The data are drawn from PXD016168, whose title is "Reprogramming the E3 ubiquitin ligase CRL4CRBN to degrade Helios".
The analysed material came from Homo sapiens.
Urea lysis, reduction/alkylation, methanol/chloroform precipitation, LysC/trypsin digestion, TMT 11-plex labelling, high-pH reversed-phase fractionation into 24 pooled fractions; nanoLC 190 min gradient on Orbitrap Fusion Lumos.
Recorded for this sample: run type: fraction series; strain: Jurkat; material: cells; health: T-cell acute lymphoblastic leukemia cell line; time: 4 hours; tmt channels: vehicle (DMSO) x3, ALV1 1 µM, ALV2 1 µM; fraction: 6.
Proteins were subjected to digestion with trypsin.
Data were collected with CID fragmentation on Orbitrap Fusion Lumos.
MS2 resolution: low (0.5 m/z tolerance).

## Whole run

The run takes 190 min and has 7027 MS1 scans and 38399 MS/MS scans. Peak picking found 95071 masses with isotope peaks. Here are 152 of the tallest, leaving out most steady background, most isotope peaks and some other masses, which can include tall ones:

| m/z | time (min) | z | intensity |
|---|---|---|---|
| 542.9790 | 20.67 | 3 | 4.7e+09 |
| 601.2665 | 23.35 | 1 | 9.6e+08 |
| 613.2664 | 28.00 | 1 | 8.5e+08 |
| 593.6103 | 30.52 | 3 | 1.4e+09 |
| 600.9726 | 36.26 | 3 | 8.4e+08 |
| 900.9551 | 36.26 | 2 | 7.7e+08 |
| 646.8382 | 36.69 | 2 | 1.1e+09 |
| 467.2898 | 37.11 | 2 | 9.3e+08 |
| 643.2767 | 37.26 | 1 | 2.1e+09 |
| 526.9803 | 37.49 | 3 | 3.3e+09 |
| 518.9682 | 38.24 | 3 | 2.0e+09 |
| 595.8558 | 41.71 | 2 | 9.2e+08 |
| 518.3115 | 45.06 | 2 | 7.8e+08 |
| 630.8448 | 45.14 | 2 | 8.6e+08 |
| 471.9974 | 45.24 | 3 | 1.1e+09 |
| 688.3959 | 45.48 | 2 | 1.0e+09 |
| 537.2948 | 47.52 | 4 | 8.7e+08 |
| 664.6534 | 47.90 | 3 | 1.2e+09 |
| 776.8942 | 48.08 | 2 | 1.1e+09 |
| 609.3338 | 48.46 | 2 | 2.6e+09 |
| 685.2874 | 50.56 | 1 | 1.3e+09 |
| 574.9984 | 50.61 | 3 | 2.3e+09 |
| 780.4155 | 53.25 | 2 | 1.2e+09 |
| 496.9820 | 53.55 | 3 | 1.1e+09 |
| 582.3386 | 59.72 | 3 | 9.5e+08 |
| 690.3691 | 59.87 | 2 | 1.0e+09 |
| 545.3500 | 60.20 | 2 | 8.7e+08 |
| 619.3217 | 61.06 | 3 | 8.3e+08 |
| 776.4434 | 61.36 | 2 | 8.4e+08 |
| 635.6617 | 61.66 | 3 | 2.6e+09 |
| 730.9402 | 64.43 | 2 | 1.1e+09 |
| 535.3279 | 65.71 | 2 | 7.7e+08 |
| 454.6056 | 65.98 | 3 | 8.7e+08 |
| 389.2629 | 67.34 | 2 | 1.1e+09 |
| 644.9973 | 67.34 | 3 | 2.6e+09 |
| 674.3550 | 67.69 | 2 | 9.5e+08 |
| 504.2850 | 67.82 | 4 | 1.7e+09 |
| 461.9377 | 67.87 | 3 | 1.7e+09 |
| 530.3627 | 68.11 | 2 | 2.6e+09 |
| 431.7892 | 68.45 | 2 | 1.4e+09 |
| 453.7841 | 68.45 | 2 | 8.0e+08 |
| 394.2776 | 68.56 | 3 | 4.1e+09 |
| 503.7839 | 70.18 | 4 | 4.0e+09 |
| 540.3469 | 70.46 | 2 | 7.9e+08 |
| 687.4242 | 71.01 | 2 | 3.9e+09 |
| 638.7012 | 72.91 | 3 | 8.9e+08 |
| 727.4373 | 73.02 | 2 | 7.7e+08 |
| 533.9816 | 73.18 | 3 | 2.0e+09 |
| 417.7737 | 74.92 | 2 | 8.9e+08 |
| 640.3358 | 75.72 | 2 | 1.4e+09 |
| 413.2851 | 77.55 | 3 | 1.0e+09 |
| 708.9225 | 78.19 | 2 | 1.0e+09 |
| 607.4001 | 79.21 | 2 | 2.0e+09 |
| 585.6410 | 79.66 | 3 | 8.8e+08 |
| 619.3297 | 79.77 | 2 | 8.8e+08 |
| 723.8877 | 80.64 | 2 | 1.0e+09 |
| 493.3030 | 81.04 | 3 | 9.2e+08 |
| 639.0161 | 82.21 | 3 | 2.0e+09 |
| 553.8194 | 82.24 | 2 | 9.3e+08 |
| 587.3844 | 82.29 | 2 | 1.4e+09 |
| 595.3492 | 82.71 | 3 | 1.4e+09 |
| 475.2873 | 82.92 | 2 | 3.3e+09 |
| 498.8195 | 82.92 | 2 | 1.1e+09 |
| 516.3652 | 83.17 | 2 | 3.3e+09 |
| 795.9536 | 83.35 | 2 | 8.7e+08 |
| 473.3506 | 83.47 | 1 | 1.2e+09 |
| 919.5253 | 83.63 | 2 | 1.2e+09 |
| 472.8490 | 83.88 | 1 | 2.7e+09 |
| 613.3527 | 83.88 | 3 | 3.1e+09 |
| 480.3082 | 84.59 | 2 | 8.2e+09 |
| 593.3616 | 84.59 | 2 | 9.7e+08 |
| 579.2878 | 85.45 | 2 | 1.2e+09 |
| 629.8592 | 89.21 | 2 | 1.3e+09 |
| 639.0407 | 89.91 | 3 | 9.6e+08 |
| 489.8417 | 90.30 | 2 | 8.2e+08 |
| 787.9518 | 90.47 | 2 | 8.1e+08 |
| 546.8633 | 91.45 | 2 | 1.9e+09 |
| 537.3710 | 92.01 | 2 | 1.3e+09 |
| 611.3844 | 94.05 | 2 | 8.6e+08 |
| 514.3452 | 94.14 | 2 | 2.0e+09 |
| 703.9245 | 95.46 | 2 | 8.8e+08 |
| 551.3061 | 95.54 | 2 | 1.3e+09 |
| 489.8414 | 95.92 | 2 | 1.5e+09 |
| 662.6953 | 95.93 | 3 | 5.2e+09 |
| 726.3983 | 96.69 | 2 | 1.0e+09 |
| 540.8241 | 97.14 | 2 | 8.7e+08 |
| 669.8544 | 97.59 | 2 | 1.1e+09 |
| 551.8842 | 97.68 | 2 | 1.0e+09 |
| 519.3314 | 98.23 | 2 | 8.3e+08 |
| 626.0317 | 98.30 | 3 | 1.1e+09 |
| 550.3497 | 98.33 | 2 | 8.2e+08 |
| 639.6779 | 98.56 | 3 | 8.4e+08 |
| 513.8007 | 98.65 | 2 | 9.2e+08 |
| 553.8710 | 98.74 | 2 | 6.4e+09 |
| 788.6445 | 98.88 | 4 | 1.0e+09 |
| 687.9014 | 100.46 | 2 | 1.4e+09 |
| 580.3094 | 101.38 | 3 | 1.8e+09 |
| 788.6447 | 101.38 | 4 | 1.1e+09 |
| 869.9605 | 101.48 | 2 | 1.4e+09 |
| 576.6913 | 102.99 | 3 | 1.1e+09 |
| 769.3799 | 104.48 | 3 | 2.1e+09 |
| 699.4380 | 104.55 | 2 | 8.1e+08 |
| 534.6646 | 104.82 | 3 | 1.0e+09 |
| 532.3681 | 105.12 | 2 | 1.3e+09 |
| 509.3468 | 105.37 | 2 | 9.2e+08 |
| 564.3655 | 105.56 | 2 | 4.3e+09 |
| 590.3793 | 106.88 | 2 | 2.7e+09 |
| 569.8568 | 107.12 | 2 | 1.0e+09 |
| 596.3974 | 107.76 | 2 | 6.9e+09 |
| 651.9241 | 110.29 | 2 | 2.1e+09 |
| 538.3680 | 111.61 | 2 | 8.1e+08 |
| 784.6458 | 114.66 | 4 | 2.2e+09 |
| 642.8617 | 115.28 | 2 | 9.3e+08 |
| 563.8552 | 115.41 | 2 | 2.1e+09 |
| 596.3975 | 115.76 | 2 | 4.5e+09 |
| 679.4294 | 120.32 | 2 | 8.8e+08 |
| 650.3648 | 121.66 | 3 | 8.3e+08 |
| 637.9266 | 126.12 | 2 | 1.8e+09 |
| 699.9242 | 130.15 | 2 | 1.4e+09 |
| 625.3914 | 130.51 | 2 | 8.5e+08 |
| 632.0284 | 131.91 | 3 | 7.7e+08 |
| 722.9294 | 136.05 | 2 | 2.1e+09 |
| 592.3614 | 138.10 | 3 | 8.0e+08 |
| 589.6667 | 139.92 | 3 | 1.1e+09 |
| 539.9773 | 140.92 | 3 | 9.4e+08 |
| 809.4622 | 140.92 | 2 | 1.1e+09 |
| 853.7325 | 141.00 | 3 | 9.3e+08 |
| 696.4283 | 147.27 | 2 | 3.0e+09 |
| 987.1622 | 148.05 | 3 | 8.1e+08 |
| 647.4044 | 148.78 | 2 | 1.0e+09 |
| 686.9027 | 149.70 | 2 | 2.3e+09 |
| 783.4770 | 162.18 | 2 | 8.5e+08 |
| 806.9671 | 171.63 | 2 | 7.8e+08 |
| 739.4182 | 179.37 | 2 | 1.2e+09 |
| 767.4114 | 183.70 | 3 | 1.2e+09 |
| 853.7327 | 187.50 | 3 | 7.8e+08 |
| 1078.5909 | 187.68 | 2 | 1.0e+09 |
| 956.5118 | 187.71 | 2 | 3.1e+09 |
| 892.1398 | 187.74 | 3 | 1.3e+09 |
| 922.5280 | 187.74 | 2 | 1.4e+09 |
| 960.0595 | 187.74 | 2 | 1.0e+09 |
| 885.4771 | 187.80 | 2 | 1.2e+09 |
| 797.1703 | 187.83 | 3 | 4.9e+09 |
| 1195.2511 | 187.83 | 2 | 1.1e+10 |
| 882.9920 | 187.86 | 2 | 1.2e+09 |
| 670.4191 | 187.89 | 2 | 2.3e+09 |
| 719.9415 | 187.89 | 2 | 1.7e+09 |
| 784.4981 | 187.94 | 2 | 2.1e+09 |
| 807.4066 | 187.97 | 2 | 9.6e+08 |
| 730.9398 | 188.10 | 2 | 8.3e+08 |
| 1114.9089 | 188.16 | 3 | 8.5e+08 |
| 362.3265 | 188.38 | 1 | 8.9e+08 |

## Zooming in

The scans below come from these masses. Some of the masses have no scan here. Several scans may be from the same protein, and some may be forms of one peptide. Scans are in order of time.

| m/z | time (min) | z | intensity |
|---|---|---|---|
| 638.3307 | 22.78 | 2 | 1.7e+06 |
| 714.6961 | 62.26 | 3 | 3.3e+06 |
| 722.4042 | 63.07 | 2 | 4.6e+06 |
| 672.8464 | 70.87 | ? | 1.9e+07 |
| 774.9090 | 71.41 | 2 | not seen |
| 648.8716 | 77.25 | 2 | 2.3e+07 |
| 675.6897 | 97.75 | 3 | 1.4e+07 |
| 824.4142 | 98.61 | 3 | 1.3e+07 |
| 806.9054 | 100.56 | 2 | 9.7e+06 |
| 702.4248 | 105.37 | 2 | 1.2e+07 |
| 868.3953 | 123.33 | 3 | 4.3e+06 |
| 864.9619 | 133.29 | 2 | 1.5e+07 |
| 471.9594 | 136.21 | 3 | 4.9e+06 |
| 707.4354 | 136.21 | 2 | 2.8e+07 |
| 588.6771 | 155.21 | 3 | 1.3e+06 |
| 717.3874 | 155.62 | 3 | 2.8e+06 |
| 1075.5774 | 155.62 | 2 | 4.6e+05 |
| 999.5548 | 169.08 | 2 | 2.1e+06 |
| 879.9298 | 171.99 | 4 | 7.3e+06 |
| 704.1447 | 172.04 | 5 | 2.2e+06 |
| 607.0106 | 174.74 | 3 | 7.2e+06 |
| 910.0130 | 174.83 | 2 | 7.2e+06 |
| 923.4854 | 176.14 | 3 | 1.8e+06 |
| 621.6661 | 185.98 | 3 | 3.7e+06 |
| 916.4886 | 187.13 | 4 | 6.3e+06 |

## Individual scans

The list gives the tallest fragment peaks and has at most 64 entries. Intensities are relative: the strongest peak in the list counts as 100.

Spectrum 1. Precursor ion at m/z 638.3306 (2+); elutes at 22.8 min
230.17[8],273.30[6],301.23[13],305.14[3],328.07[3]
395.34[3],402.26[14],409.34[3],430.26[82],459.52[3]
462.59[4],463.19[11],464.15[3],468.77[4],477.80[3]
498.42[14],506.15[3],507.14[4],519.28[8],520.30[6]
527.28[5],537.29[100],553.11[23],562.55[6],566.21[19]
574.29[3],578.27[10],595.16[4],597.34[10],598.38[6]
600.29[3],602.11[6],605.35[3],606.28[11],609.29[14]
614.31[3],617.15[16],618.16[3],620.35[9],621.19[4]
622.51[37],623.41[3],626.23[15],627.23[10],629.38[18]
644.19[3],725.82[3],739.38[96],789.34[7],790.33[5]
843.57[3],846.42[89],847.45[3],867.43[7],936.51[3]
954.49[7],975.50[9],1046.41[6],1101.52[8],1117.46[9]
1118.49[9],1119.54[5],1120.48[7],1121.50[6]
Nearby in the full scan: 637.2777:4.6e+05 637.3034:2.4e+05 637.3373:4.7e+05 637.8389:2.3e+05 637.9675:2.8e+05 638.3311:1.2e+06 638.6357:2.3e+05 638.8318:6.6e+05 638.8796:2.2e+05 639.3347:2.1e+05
Labelled peaks:
273.30 → a1
301.23 → b1
305.14 → y2-NH3
402.26 → a2
409.34 → y3
430.26 → b2
519.28 → y4-H2O
527.28 → b3
537.29 → y4
606.28 → b4-H2O
629.38 → prec-H2O++
739.38 → b5
846.42 → y7
847.45 → y7 iso1
867.43 → b6
936.51 → b7-H2O
954.49 → b7
975.50 → y8
1101.52 → b8
Putative IDs:
1) [+229.1629]-AEPPDQSFR | 99%

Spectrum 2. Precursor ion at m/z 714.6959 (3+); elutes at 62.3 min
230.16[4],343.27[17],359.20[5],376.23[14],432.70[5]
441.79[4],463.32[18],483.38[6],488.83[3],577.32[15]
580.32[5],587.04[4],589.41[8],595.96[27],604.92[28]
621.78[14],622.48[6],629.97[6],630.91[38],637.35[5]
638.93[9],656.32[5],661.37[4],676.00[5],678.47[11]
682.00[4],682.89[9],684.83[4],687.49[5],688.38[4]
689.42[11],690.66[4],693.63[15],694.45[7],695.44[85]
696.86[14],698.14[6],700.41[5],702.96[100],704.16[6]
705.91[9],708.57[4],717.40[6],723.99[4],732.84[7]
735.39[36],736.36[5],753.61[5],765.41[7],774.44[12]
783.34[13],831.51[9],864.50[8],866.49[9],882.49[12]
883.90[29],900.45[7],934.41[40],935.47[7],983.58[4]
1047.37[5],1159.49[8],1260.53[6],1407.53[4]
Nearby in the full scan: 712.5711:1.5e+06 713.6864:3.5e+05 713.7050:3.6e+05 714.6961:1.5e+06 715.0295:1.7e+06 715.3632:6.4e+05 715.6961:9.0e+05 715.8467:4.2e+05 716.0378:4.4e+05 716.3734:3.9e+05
Labelled peaks:
343.27 → b1
376.23 → y1
441.79 → y6++
463.32 → y2
483.38 → y7-H2O++
577.32 → y3
580.32 → b8++
595.96 → y9-H2O++
604.92 → y9++
621.78 → b9-H2O++
630.91 → b9++
661.37 → y4-NH3
676.00 → y10-H2O++
678.47 → y4
684.83 → y10++
687.49 → b4
695.44 → b10-H2O++
717.40 → y5-H2O
723.99 → b11-H2O++
732.84 → b11++
735.39 → y5
736.36 → y5 iso1
774.44 → b5
783.34 → b12++
831.51 → b13-H2O++
864.50 → y6-H2O
882.49 → y6
883.90 → b14++
900.45 → y14++
934.41 → b6
935.47 → b6 iso1
983.58 → y7
1159.49 → b8
1260.53 → b9
1407.53 → b10
Putative IDs:
1) [+229.1629]-IPC[+57.0215]SSC[+57.0215]PQTFGTNSK[+229.1629] | 99%

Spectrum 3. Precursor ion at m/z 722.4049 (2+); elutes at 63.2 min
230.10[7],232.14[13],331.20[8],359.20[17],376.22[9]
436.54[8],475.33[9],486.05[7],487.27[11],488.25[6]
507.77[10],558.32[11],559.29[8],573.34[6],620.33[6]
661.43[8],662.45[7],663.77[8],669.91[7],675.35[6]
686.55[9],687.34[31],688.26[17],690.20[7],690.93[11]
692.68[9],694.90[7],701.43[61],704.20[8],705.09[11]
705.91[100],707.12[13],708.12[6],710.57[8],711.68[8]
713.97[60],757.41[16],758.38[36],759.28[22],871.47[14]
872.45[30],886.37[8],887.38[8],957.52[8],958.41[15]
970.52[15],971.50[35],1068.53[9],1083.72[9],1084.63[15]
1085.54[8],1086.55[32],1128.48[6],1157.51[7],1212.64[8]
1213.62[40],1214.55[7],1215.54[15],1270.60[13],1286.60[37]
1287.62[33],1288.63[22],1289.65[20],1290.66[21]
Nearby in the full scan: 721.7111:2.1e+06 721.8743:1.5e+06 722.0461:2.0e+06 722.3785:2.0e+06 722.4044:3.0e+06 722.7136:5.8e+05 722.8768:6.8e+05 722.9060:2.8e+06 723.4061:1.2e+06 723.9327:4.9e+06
Labelled peaks:
232.14 → y2
331.20 → a1
359.20 → b1
487.27 → b2
558.32 → b3
573.34 → y5
686.55 → y6
687.34 → b4
688.26 → b4 iso1
757.41 → y7
758.38 → b5
759.28 → b5 iso1
871.47 → b6
886.37 → y8
957.52 → y9
970.52 → b7
1068.53 → y10-NH3
1083.72 → b8
1085.54 → y10
1212.64 → b9
Putative IDs:
1) [+229.1629]-EQAEALVLEGR | 99%

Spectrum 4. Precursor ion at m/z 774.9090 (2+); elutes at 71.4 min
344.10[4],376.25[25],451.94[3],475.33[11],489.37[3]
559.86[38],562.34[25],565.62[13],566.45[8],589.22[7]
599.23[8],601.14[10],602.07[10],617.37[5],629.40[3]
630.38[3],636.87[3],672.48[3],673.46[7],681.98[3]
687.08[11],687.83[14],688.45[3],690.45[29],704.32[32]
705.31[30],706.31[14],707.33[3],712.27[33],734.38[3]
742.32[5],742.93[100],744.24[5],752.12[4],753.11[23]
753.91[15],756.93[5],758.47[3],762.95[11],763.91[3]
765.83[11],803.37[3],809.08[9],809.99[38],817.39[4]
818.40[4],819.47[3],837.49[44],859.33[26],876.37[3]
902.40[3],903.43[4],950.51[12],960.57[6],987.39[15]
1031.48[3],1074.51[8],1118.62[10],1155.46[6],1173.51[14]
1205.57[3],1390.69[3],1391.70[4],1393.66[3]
Labelled peaks:
376.25 → y1
475.33 → y2
559.86 → y8++
562.34 → y3
599.23 → b6
617.37 → y9++
672.48 → y4-H2O
681.98 → y10++
690.45 → y4
712.27 → b7
765.83 → prec-H2O++
837.49 → y5
859.33 → b8
950.51 → y6
987.39 → b9
1074.51 → b10
1118.62 → y8
1155.46 → b11-H2O
1173.51 → b11
Putative IDs:
1) ADEDPALFQSVK[+229.1629] | 99%

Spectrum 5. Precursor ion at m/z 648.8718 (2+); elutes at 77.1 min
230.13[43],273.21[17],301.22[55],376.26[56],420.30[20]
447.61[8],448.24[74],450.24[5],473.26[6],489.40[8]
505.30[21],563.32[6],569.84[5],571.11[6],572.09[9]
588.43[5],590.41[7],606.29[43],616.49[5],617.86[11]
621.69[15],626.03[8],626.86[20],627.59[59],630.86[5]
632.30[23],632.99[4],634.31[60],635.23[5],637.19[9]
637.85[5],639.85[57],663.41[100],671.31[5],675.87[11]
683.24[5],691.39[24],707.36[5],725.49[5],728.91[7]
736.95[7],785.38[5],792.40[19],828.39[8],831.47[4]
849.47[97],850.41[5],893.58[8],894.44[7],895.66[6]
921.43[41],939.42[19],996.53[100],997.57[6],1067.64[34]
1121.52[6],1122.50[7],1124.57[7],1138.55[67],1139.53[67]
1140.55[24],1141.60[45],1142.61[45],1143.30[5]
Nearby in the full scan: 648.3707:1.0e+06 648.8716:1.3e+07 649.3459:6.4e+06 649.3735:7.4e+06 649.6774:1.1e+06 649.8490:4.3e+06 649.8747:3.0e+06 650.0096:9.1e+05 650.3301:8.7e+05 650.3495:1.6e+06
Labelled peaks:
273.21 → a1
301.22 → b1
376.26 → y1
420.30 → a2
448.24 → b2
505.30 → y2
588.43 → y3-H2O
606.29 → y3 or a3
634.31 → b3
635.23 → b3 iso1
639.85 → prec-H2O++
663.41 → y4
691.39 → b4
792.40 → b5
831.47 → y5-H2O
849.47 → y5
850.41 → y5 iso1
921.43 → b6
996.53 → y6
997.57 → y6 iso1
Putative IDs:
1) [+229.1629]-AFWGTEK[+229.1629] | 99%

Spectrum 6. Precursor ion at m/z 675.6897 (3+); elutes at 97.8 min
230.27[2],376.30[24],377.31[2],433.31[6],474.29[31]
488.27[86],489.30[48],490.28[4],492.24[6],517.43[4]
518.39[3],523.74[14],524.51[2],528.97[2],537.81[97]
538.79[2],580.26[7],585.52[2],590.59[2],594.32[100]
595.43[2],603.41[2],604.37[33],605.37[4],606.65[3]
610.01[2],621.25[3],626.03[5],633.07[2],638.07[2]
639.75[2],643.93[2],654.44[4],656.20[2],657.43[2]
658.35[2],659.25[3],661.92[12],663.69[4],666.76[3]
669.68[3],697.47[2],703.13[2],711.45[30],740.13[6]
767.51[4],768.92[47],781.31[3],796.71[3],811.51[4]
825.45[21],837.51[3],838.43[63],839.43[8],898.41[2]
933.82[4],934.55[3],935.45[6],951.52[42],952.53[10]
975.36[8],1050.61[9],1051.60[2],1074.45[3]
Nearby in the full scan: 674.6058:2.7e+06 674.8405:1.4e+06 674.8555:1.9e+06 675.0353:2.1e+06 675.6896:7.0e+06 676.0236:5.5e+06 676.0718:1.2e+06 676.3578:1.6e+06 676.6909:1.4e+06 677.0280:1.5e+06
Labelled peaks:
376.30 → y1
474.29 → b2-H2O
488.27 → b6++
489.30 → y2
490.28 → y2 iso1
492.24 → b2
537.81 → b7++
594.32 → y8++ or b8++
604.37 → y3
605.37 → y3 iso1
621.25 → b3
711.45 → b10++
767.51 → y11++
768.92 → b11++
781.31 → b4
838.43 → y5
839.43 → y5 iso1
934.55 → y6-NH3
951.52 → y6
952.53 → y6 iso1
975.36 → b6
1050.61 → y7
1051.60 → y7 iso1
1074.45 → b7
Putative IDs:
1) [+229.1629]-FN[+0.9840]EC[+57.0215]GHVLYADIK[+229.1629] | 98%

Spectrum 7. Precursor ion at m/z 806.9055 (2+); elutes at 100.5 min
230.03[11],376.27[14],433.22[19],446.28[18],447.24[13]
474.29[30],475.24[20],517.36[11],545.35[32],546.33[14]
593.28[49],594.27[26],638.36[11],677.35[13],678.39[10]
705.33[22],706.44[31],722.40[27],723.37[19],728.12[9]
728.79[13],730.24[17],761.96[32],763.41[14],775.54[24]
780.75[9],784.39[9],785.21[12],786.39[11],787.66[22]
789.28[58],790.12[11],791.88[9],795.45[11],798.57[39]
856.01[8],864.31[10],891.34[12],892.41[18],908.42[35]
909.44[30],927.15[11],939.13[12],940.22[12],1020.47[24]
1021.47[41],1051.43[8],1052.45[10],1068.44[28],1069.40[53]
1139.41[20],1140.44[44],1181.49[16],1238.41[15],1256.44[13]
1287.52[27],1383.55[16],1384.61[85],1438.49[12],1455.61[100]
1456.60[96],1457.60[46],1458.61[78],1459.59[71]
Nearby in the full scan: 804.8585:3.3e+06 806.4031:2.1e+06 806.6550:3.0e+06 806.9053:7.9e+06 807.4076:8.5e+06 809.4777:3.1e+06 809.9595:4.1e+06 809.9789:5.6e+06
Labelled peaks:
376.27 → y1
433.22 → y2
446.28 → a2
474.29 → b2
517.36 → a3
545.35 → b3
546.33 → b3 iso1
593.28 → y3
677.35 → a4
705.33 → b4
722.40 → y4
891.34 → b5
908.42 → y5
1020.47 → b6
1051.43 → y6-NH3
1068.44 → y6
1139.41 → y7
Putative IDs:
1) [+229.1629]-PFAC[+57.0215]WEC[+57.0215]GK[+229.1629] | 99%

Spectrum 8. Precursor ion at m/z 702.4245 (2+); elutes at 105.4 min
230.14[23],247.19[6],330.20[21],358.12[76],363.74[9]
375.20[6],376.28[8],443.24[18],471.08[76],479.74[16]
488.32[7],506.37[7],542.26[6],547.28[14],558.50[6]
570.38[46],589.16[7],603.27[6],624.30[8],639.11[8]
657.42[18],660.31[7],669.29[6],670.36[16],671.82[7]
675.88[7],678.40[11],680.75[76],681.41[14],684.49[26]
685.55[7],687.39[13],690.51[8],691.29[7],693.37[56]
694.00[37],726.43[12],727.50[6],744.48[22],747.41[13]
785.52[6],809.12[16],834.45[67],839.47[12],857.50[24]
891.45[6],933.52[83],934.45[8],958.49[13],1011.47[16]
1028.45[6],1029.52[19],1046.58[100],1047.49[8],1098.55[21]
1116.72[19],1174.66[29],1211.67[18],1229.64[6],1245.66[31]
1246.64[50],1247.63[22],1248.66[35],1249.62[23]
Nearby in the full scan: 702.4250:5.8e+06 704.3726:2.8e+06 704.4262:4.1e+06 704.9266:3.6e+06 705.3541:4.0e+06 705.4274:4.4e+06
Labelled peaks:
330.20 → a1
358.12 → b1
375.20 → y3
443.24 → a2
542.26 → a3
547.28 → y5
570.38 → b3
657.42 → b4
660.31 → y6
693.37 → prec-H2O++
726.43 → b5-H2O
744.48 → b5
747.41 → y7
834.45 → y8
839.47 → b6-H2O
857.50 → b6
933.52 → y9
934.45 → y9 iso1
958.49 → b7
1029.52 → b8
1046.58 → y10
1047.49 → y10 iso1
1098.55 → b9-H2O
1116.72 → b9
1211.67 → b10-H2O
1229.64 → b10
Putative IDs:
1) [+229.1629]-QIVSSITASLR | 99%

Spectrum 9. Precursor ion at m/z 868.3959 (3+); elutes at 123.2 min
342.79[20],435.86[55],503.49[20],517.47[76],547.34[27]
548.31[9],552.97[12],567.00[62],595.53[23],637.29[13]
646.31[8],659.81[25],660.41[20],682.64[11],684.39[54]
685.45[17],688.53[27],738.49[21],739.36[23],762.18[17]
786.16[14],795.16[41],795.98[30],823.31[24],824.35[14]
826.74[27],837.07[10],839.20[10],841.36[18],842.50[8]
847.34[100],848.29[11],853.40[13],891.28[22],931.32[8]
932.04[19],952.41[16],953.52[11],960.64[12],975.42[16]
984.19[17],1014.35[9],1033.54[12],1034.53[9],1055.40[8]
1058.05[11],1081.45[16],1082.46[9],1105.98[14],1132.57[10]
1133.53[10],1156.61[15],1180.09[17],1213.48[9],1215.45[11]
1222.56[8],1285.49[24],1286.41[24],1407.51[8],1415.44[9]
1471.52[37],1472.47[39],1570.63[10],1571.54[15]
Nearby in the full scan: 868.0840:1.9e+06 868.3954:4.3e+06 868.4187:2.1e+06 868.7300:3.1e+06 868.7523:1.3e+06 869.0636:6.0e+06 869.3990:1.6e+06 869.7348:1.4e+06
Labelled peaks:
342.79 → b4++
435.86 → b5++
517.47 → b6++
547.34 → b3
548.31 → b3 iso1
567.00 → b7++
595.53 → b8++
637.29 → y5
659.81 → b9++
684.39 → b4
685.45 → b4 iso1
688.53 → b10++
762.18 → b11++
786.16 → y14++
823.31 → y7
824.35 → y7 iso1
952.41 → y8
953.52 → y8 iso1
960.64 → y16++
984.19 → b15++
1033.54 → b6
1034.53 → b6 iso1
1081.45 → y9
1082.46 → y9 iso1
1105.98 → b17-H2O++
1132.57 → b7
1285.49 → y11
1286.41 → y11 iso1
1471.52 → y13
1472.47 → y13 iso1
1570.63 → y14
Putative IDs:
1) [+229.1629]-AFVHWYVGEGM[+15.9949]EEGEFS[+27.9949]EAR | 85%

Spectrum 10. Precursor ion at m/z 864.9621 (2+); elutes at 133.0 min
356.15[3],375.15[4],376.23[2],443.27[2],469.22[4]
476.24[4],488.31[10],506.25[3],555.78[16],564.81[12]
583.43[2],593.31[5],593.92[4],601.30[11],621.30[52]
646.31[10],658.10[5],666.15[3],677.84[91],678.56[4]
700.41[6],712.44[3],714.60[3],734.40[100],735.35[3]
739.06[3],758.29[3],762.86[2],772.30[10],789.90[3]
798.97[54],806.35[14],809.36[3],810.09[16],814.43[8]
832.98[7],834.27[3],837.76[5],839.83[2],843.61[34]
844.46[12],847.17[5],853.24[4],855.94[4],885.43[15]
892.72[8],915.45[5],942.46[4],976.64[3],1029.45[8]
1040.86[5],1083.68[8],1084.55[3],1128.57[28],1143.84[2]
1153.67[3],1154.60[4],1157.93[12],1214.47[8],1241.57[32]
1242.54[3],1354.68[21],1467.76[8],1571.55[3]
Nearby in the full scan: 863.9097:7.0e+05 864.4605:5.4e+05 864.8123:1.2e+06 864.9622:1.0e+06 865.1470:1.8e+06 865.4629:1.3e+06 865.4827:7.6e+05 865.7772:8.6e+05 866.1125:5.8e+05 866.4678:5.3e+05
Labelled peaks:
375.15 → y3
443.27 → b2-H2O
488.31 → y4
583.43 → y5-H2O
601.30 → y5
646.31 → b4
700.41 → y6
814.43 → b6
844.46 → y8
855.94 → prec-H2O++
885.43 → b7
915.45 → y9
942.46 → b8
1029.45 → b9
1083.68 → y11
1084.55 → y11 iso1
1128.57 → b10
1241.57 → b11
1242.54 → b11 iso1
1354.68 → b12
1467.76 → b13
Putative IDs:
1) [+229.1629]-AC[+57.0215]ANPAAGSVILLEN | 99%

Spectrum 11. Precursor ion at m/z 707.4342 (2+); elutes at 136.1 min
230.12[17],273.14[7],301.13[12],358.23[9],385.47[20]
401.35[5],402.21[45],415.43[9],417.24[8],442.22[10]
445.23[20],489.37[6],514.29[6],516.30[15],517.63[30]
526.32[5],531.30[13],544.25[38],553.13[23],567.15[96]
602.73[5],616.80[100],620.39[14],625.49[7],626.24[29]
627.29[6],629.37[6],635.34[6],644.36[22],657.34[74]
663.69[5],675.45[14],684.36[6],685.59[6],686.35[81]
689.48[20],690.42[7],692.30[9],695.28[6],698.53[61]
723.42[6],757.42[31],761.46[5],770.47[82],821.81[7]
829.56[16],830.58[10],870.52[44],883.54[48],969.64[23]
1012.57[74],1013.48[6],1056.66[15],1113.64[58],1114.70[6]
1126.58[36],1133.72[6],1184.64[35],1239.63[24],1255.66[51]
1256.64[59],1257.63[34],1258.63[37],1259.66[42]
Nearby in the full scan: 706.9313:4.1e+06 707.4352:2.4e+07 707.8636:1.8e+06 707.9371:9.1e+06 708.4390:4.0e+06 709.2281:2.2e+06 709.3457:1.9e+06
Labelled peaks:
273.14 → a1
301.13 → b1
358.23 → b2
402.21 → y3
417.24 → a3
445.23 → b3
514.29 → y4-NH3
516.30 → a4
526.32 → b4-H2O
531.30 → y4
544.25 → b4
626.24 → y5-H2O
629.37 → a5
644.36 → y5
657.34 → b5
698.53 → prec-H2O++
757.42 → y6
770.47 → b6
870.52 → y7
883.54 → b7
969.64 → y8
1012.57 → b8
1013.48 → b8 iso1
1056.66 → y9
1113.64 → y10
1114.70 → y10 iso1
1126.58 → b9
1239.63 → b10
Putative IDs:
1) [+229.1629]-AGSVILLENLR | 99%

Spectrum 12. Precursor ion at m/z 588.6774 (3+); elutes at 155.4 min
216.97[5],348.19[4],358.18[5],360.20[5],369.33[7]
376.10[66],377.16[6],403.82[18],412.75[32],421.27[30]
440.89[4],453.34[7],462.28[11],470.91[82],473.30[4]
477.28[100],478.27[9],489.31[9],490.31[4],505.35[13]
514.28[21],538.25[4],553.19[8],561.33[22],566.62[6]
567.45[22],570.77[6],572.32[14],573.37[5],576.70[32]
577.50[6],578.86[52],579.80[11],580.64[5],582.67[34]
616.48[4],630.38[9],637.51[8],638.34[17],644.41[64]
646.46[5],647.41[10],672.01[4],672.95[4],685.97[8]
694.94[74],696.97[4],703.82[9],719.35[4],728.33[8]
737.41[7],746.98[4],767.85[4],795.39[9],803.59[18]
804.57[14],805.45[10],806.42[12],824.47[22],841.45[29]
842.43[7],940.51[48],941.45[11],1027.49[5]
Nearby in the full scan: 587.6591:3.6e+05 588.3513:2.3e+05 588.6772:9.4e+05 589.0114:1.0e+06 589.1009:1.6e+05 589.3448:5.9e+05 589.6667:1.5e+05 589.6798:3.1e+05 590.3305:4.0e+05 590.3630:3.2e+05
Labelled peaks:
358.18 → b1
369.33 → y4++
376.10 → y1
377.16 → y1 iso1
403.82 → y5-H2O++
412.75 → y5++
421.27 → b5++
462.28 → y6++
470.91 → b6++
477.28 → y2
478.27 → y2 iso1
505.35 → b7-H2O++
514.28 → b7++
572.32 → y3-H2O
578.86 → b8-H2O++
582.67 → prec-H2O+++
638.34 → y9-H2O++
644.41 → b9++
647.41 → y9++
685.97 → b10-H2O++
694.94 → b10++
703.82 → y10++
719.35 → y4-H2O
728.33 → b4
737.41 → y4
806.42 → y5-H2O
824.47 → y5
841.45 → b5
842.43 → b5 iso1
940.51 → b6
941.45 → b6 iso1
1027.49 → b7
Putative IDs:
1) [+229.1629]-QIPC[+57.0215]IVSM[+15.9949]LTK[+229.1629] | 99%

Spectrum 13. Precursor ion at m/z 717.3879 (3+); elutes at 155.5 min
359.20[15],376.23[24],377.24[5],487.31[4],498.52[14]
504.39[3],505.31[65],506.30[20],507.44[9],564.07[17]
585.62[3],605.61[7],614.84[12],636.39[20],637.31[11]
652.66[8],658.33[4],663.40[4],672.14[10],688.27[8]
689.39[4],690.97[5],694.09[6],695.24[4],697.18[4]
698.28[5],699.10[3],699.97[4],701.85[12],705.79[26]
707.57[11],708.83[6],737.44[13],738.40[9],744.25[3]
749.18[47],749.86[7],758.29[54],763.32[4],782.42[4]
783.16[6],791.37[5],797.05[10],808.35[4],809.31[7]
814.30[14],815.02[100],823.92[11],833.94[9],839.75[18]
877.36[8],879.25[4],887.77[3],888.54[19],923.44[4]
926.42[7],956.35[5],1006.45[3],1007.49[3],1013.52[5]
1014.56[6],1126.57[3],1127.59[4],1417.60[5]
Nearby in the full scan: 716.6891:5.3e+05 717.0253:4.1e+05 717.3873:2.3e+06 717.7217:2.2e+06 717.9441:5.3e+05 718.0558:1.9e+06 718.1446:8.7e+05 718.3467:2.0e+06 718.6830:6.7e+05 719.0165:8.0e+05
Labelled peaks:
359.20 → b1
376.23 → y1
377.24 → y1 iso1
487.31 → y2-H2O
498.52 → b7-H2O++
505.31 → y2
506.30 → y2 iso1
564.07 → b8++
614.84 → b9++
636.39 → y3
637.31 → y3 iso1
672.14 → b10++
707.57 → b11++
708.83 → y11-H2O++
737.44 → y4
749.18 → b12-H2O++
758.29 → b12++
791.37 → y5-NH3
808.35 → y5
923.44 → y6
1006.45 → y7-H2O
1013.52 → b7
1126.57 → b8
Putative IDs:
1) [+229.1629]-EPPYPSILTDATMEK[+229.1629] | 99%

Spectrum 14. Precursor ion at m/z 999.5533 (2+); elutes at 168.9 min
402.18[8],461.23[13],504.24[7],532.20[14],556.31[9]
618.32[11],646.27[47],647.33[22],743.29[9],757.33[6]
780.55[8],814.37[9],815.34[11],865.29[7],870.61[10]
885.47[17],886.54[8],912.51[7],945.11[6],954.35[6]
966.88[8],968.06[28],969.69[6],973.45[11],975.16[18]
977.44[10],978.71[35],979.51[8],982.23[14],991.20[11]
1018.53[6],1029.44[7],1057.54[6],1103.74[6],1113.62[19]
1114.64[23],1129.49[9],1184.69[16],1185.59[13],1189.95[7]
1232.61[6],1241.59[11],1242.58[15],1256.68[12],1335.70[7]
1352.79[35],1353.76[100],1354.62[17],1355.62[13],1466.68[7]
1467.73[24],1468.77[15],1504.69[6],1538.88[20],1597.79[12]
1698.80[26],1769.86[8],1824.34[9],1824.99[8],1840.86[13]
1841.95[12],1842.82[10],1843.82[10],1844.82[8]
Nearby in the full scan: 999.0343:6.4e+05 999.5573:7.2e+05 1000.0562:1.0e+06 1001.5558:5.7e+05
Against scan 10, this peptide measures about 269.18 Da heavier. Shared peaks include scan 10's b4, b6, b7, b9, b11 and b13. Shifted by that mass: scan 10's y4 to 757.33 (y6 here), y5 to 870.61 (y7 here), y6 to 969.69 (y8 here), y8 to 1113.62 (y10 here), y9 to 1184.69 (y11 here).
Labelled peaks:
402.18 → y3
461.23 → b2
504.24 → a3
532.20 → b3
618.32 → a4
646.27 → b4
647.33 → b4 iso1
743.29 → b5
757.33 → y6
814.37 → b6
870.61 → y7
885.47 → b7
886.54 → b7 iso1
969.69 → y8
1029.44 → b9
1113.62 → y10
1184.69 → y11
1185.59 → y11 iso1
1241.59 → b11
1335.70 → y13-NH3
1352.79 → y13
1466.68 → y14
1467.73 → b13
1468.77 → b13 iso1
Putative IDs:
1) [+229.1629]-AC[+57.0215]ANPAAGSVILLENLR | 99%

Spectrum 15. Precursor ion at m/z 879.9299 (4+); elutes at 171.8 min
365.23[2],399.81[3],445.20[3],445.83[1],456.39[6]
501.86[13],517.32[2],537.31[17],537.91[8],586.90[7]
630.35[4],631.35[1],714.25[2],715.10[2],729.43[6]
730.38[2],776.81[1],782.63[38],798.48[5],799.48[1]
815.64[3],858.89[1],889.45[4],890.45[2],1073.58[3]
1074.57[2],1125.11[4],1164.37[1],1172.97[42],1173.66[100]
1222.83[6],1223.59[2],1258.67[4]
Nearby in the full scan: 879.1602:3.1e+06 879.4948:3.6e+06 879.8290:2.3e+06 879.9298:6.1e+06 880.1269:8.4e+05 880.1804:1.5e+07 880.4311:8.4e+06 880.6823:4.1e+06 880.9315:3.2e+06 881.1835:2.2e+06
Labelled peaks:
445.20 → b6++
501.86 → b7++
517.32 → b3
537.31 → b8++
586.90 → b9++
630.35 → b4
631.35 → b4 iso1
729.43 → b5
730.38 → b5 iso1
782.63 → y20+++
815.64 → y21+++
889.45 → b6
890.45 → b6 iso1
1073.58 → b8
1074.57 → b8 iso1
1172.97 → y20++
1222.83 → y21++
Putative IDs:
1) [+229.1629]-ASEIVC[+57.0215]LAVPPPDTHGFEHTFEVYTEGER | 90%

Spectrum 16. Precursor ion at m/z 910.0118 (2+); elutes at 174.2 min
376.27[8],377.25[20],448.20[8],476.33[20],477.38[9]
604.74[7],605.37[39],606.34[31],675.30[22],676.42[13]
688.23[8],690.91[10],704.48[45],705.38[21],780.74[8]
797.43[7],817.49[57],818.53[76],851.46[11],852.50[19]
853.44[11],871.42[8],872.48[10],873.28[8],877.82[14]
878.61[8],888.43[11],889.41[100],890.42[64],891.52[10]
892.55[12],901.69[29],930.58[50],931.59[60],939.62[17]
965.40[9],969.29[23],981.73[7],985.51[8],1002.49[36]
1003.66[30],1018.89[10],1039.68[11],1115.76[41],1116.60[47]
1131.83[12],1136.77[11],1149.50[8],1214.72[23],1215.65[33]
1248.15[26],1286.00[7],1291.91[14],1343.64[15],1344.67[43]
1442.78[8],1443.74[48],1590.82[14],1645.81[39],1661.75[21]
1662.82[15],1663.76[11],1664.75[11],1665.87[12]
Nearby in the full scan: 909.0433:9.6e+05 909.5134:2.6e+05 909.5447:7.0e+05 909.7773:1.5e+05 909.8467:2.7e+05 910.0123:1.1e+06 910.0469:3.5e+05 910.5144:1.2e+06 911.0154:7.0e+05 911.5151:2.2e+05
Labelled peaks:
377.25 → b1 or y3
448.20 → a2
476.33 → b2
605.37 → b3
704.48 → b4
705.38 → b4 iso1
817.49 → b5
871.42 → y8-H2O
872.48 → y8-NH3
889.41 → y8
890.42 → y8 iso1
930.58 → b6
985.51 → y9-NH3
1002.49 → y9
1115.76 → y10
1214.72 → y11
1343.64 → y12
Putative IDs:
1) [+229.1629]-FVEVLLPNSTLSDR | 99%

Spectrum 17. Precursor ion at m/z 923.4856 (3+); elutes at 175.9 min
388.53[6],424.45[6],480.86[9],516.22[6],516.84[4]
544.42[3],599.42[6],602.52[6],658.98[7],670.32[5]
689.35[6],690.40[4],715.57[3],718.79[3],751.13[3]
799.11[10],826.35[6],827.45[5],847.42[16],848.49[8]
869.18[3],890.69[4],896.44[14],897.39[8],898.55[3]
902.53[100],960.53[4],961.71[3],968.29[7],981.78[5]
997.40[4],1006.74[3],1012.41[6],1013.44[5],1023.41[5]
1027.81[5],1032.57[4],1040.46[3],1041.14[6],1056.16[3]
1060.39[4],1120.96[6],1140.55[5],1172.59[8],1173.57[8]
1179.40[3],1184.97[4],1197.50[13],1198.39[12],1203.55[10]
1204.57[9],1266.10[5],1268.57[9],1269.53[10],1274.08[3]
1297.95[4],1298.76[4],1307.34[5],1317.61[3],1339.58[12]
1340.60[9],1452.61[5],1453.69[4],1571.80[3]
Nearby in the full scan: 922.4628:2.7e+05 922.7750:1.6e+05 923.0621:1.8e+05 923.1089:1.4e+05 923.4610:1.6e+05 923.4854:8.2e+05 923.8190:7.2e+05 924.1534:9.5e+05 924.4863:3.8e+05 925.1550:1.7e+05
Labelled peaks:
480.86 → b7++
670.32 → y12++
689.35 → y5
826.35 → y6
847.42 → b6
848.49 → b6 iso1
896.44 → y17-NH3++ or y17-H2O++
960.53 → b7
961.71 → b7 iso1
1012.41 → y8
1040.46 → b19++
1140.55 → y9
1179.40 → y10-H2O
1197.50 → y10
1198.39 → y10 iso1
1203.55 → b10
1204.57 → b10 iso1
1268.57 → y11
1339.58 → y12
1340.60 → y12 iso1
1452.61 → y13
1453.69 → y13 iso1
1571.80 → b14
Putative IDs:
1) [+229.1629]-ATM[+15.9949]NLALAGDILAAGQDAHC[+57.0215]QLLR | 99%

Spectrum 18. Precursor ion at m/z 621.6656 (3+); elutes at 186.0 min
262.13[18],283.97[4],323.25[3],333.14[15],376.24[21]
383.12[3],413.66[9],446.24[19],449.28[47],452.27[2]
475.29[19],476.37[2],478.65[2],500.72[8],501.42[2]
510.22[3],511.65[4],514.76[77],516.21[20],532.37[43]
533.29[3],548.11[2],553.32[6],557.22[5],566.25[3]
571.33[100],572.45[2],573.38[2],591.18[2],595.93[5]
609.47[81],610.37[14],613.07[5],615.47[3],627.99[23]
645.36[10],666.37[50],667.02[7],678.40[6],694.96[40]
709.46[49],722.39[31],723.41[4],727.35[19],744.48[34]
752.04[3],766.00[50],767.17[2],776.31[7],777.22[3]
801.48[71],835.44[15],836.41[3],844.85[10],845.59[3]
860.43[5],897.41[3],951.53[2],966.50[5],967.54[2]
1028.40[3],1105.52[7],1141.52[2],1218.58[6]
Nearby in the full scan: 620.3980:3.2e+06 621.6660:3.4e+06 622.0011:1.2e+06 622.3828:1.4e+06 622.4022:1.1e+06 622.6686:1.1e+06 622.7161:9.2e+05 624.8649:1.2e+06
Labelled peaks:
262.13 → y2
333.14 → y3
413.66 → b5++
446.24 → y4
449.28 → b6++
514.76 → b7++
566.25 → b3
571.33 → b8++
609.47 → y5
610.37 → y5 iso1
627.99 → b9++
709.46 → b10++
722.39 → y6
723.41 → y6 iso1
766.00 → b11++
801.48 → b12++
835.44 → y7
836.41 → y7 iso1
844.85 → b13++
897.41 → b6
966.50 → y8
967.54 → y8 iso1
1028.40 → b7
1141.52 → b8
Putative IDs:
1) [+229.1629]-HQAMEAMLLYLASR | 99%

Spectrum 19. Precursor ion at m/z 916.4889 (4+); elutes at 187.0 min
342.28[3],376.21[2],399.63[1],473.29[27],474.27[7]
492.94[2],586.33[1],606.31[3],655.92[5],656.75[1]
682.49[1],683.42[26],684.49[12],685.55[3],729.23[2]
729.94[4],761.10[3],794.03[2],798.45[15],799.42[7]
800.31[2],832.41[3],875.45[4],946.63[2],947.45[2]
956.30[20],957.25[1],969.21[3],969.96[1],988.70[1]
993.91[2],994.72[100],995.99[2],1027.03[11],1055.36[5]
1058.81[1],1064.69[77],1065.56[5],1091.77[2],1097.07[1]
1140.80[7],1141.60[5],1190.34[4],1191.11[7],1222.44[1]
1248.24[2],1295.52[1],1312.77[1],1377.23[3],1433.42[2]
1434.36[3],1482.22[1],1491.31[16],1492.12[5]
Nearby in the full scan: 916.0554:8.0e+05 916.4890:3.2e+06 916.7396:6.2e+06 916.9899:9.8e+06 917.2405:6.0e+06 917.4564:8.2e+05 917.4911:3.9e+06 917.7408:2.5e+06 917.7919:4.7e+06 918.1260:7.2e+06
Labelled peaks:
342.28 → y4++
473.29 → y2
474.27 → y2 iso1
492.94 → b7++
606.31 → b9++
655.92 → b10++
683.42 → y4
684.49 → y4 iso1
798.45 → y5 or b5
969.21 → b15++
1064.69 → b26+++
1140.80 → b18++
1190.34 → b19++
Putative IDs:
1) [+229.1629]-C[+57.0215]GHLTADVQVFPRPEPFVVDEEIDPIPK[+229.1629] | 99%

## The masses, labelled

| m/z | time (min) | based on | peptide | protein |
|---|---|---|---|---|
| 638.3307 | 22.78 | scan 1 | [+229.1629]-AEPPDQSFR | PLEKHM2 |
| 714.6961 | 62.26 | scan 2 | [+229.1629]-IPC[+57.0215]SSC[+57.0215]PQTFGTNSK[+229.1629] | ZNF142 |
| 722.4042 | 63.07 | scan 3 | [+229.1629]-EQAEALVLEGR | ZNF142 |
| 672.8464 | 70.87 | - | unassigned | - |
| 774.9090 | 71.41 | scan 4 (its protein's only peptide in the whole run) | ADEDPALFQSVK[+229.1629] | PITPNB (rests on one peptide) |
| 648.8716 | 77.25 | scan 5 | [+229.1629]-AFWGTEK[+229.1629] | SAMD9 |
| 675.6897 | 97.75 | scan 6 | [+229.1629]-FN[+0.9840]EC[+57.0215]GHVLYADIK[+229.1629] | HNRNPM |
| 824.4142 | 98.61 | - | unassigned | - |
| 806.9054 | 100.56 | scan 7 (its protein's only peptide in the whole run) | [+229.1629]-PFAC[+57.0215]WEC[+57.0215]GK[+229.1629] | ZNF444 (rests on one peptide) |
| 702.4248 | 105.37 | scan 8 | [+229.1629]-QIVSSITASLR | TUBA1A (or a close relative) |
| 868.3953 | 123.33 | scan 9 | [+229.1629]-AFVHWYVGEGM[+15.9949]EEGEFS[+27.9949]EAR | TUBA1A (or a close relative) |
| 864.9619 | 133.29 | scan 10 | [+229.1629]-AC[+57.0215]ANPAAGSVILLEN | PGK1 |
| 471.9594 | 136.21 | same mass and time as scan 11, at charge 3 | [+229.1629]-AGSVILLENLR | PGK1 |
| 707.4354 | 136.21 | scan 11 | [+229.1629]-AGSVILLENLR | PGK1 |
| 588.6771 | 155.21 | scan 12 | [+229.1629]-QIPC[+57.0215]IVSM[+15.9949]LTK[+229.1629] | CASP3 |
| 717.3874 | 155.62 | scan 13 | [+229.1629]-EPPYPSILTDATMEK[+229.1629] | PLEKHM2 |
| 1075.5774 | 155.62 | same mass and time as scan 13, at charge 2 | [+229.1629]-EPPYPSILTDATMEK[+229.1629] | PLEKHM2 |
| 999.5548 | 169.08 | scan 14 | [+229.1629]-AC[+57.0215]ANPAAGSVILLENLR | PGK1 |
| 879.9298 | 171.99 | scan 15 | [+229.1629]-ASEIVC[+57.0215]LAVPPPDTHGFEHTFEVYTEGER | ARAP1 |
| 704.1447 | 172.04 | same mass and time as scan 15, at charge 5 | [+229.1629]-ASEIVC[+57.0215]LAVPPPDTHGFEHTFEVYTEGER | ARAP1 |
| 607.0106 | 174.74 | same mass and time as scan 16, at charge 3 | [+229.1629]-FVEVLLPNSTLSDR | SAMD9 |
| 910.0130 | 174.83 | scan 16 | [+229.1629]-FVEVLLPNSTLSDR | SAMD9 |
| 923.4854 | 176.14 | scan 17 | [+229.1629]-ATM[+15.9949]NLALAGDILAAGQDAHC[+57.0215]QLLR | PREB |
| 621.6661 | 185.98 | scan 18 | [+229.1629]-HQAMEAMLLYLASR | ARAP1 |
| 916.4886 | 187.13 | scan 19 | [+229.1629]-C[+57.0215]GHLTADVQVFPRPEPFVVDEEIDPIPK[+229.1629] | INTS14 |

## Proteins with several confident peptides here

- Scans 1 and 13: 2 peptides of Pleckstrin homology domain-containing family M member 2 (PLEKHM2, Q8IWE5). These scans cover residues 430-438 and 708-722 of its 1019 residues.
- Scans 2 and 3: 2 peptides of Zinc finger protein 142 (ZNF142, P52746). These scans cover residues 813-823 and 1228-1242 of its 1687 residues.
- Scans 5 and 16: 2 peptides of Sterile alpha motif domain-containing protein 9 (SAMD9, Q5K651). These scans cover residues 289-302 and 949-955 of its 1589 residues.
- Scans 8 and 9: 2 peptides of Tubulin alpha-1A chain (TUBA1A, Q71U36). These scans cover residues 233-243 and 403-422 of its 451 residues. Each could also come from a close relative.
- Scans 10, 11 and 14: 3 peptides of Phosphoglycerate kinase 1 (PGK1, P00558). These scans cover residues 107-123 of its 417 residues.
- Scans 15 and 18: 2 peptides of Arf-GAP with Rho-GAP domain, ANK repeat and PH domain-containing protein 1 (ARAP1, Q96P48). These scans cover residues 798-826 and 1259-1272 of its 1450 residues.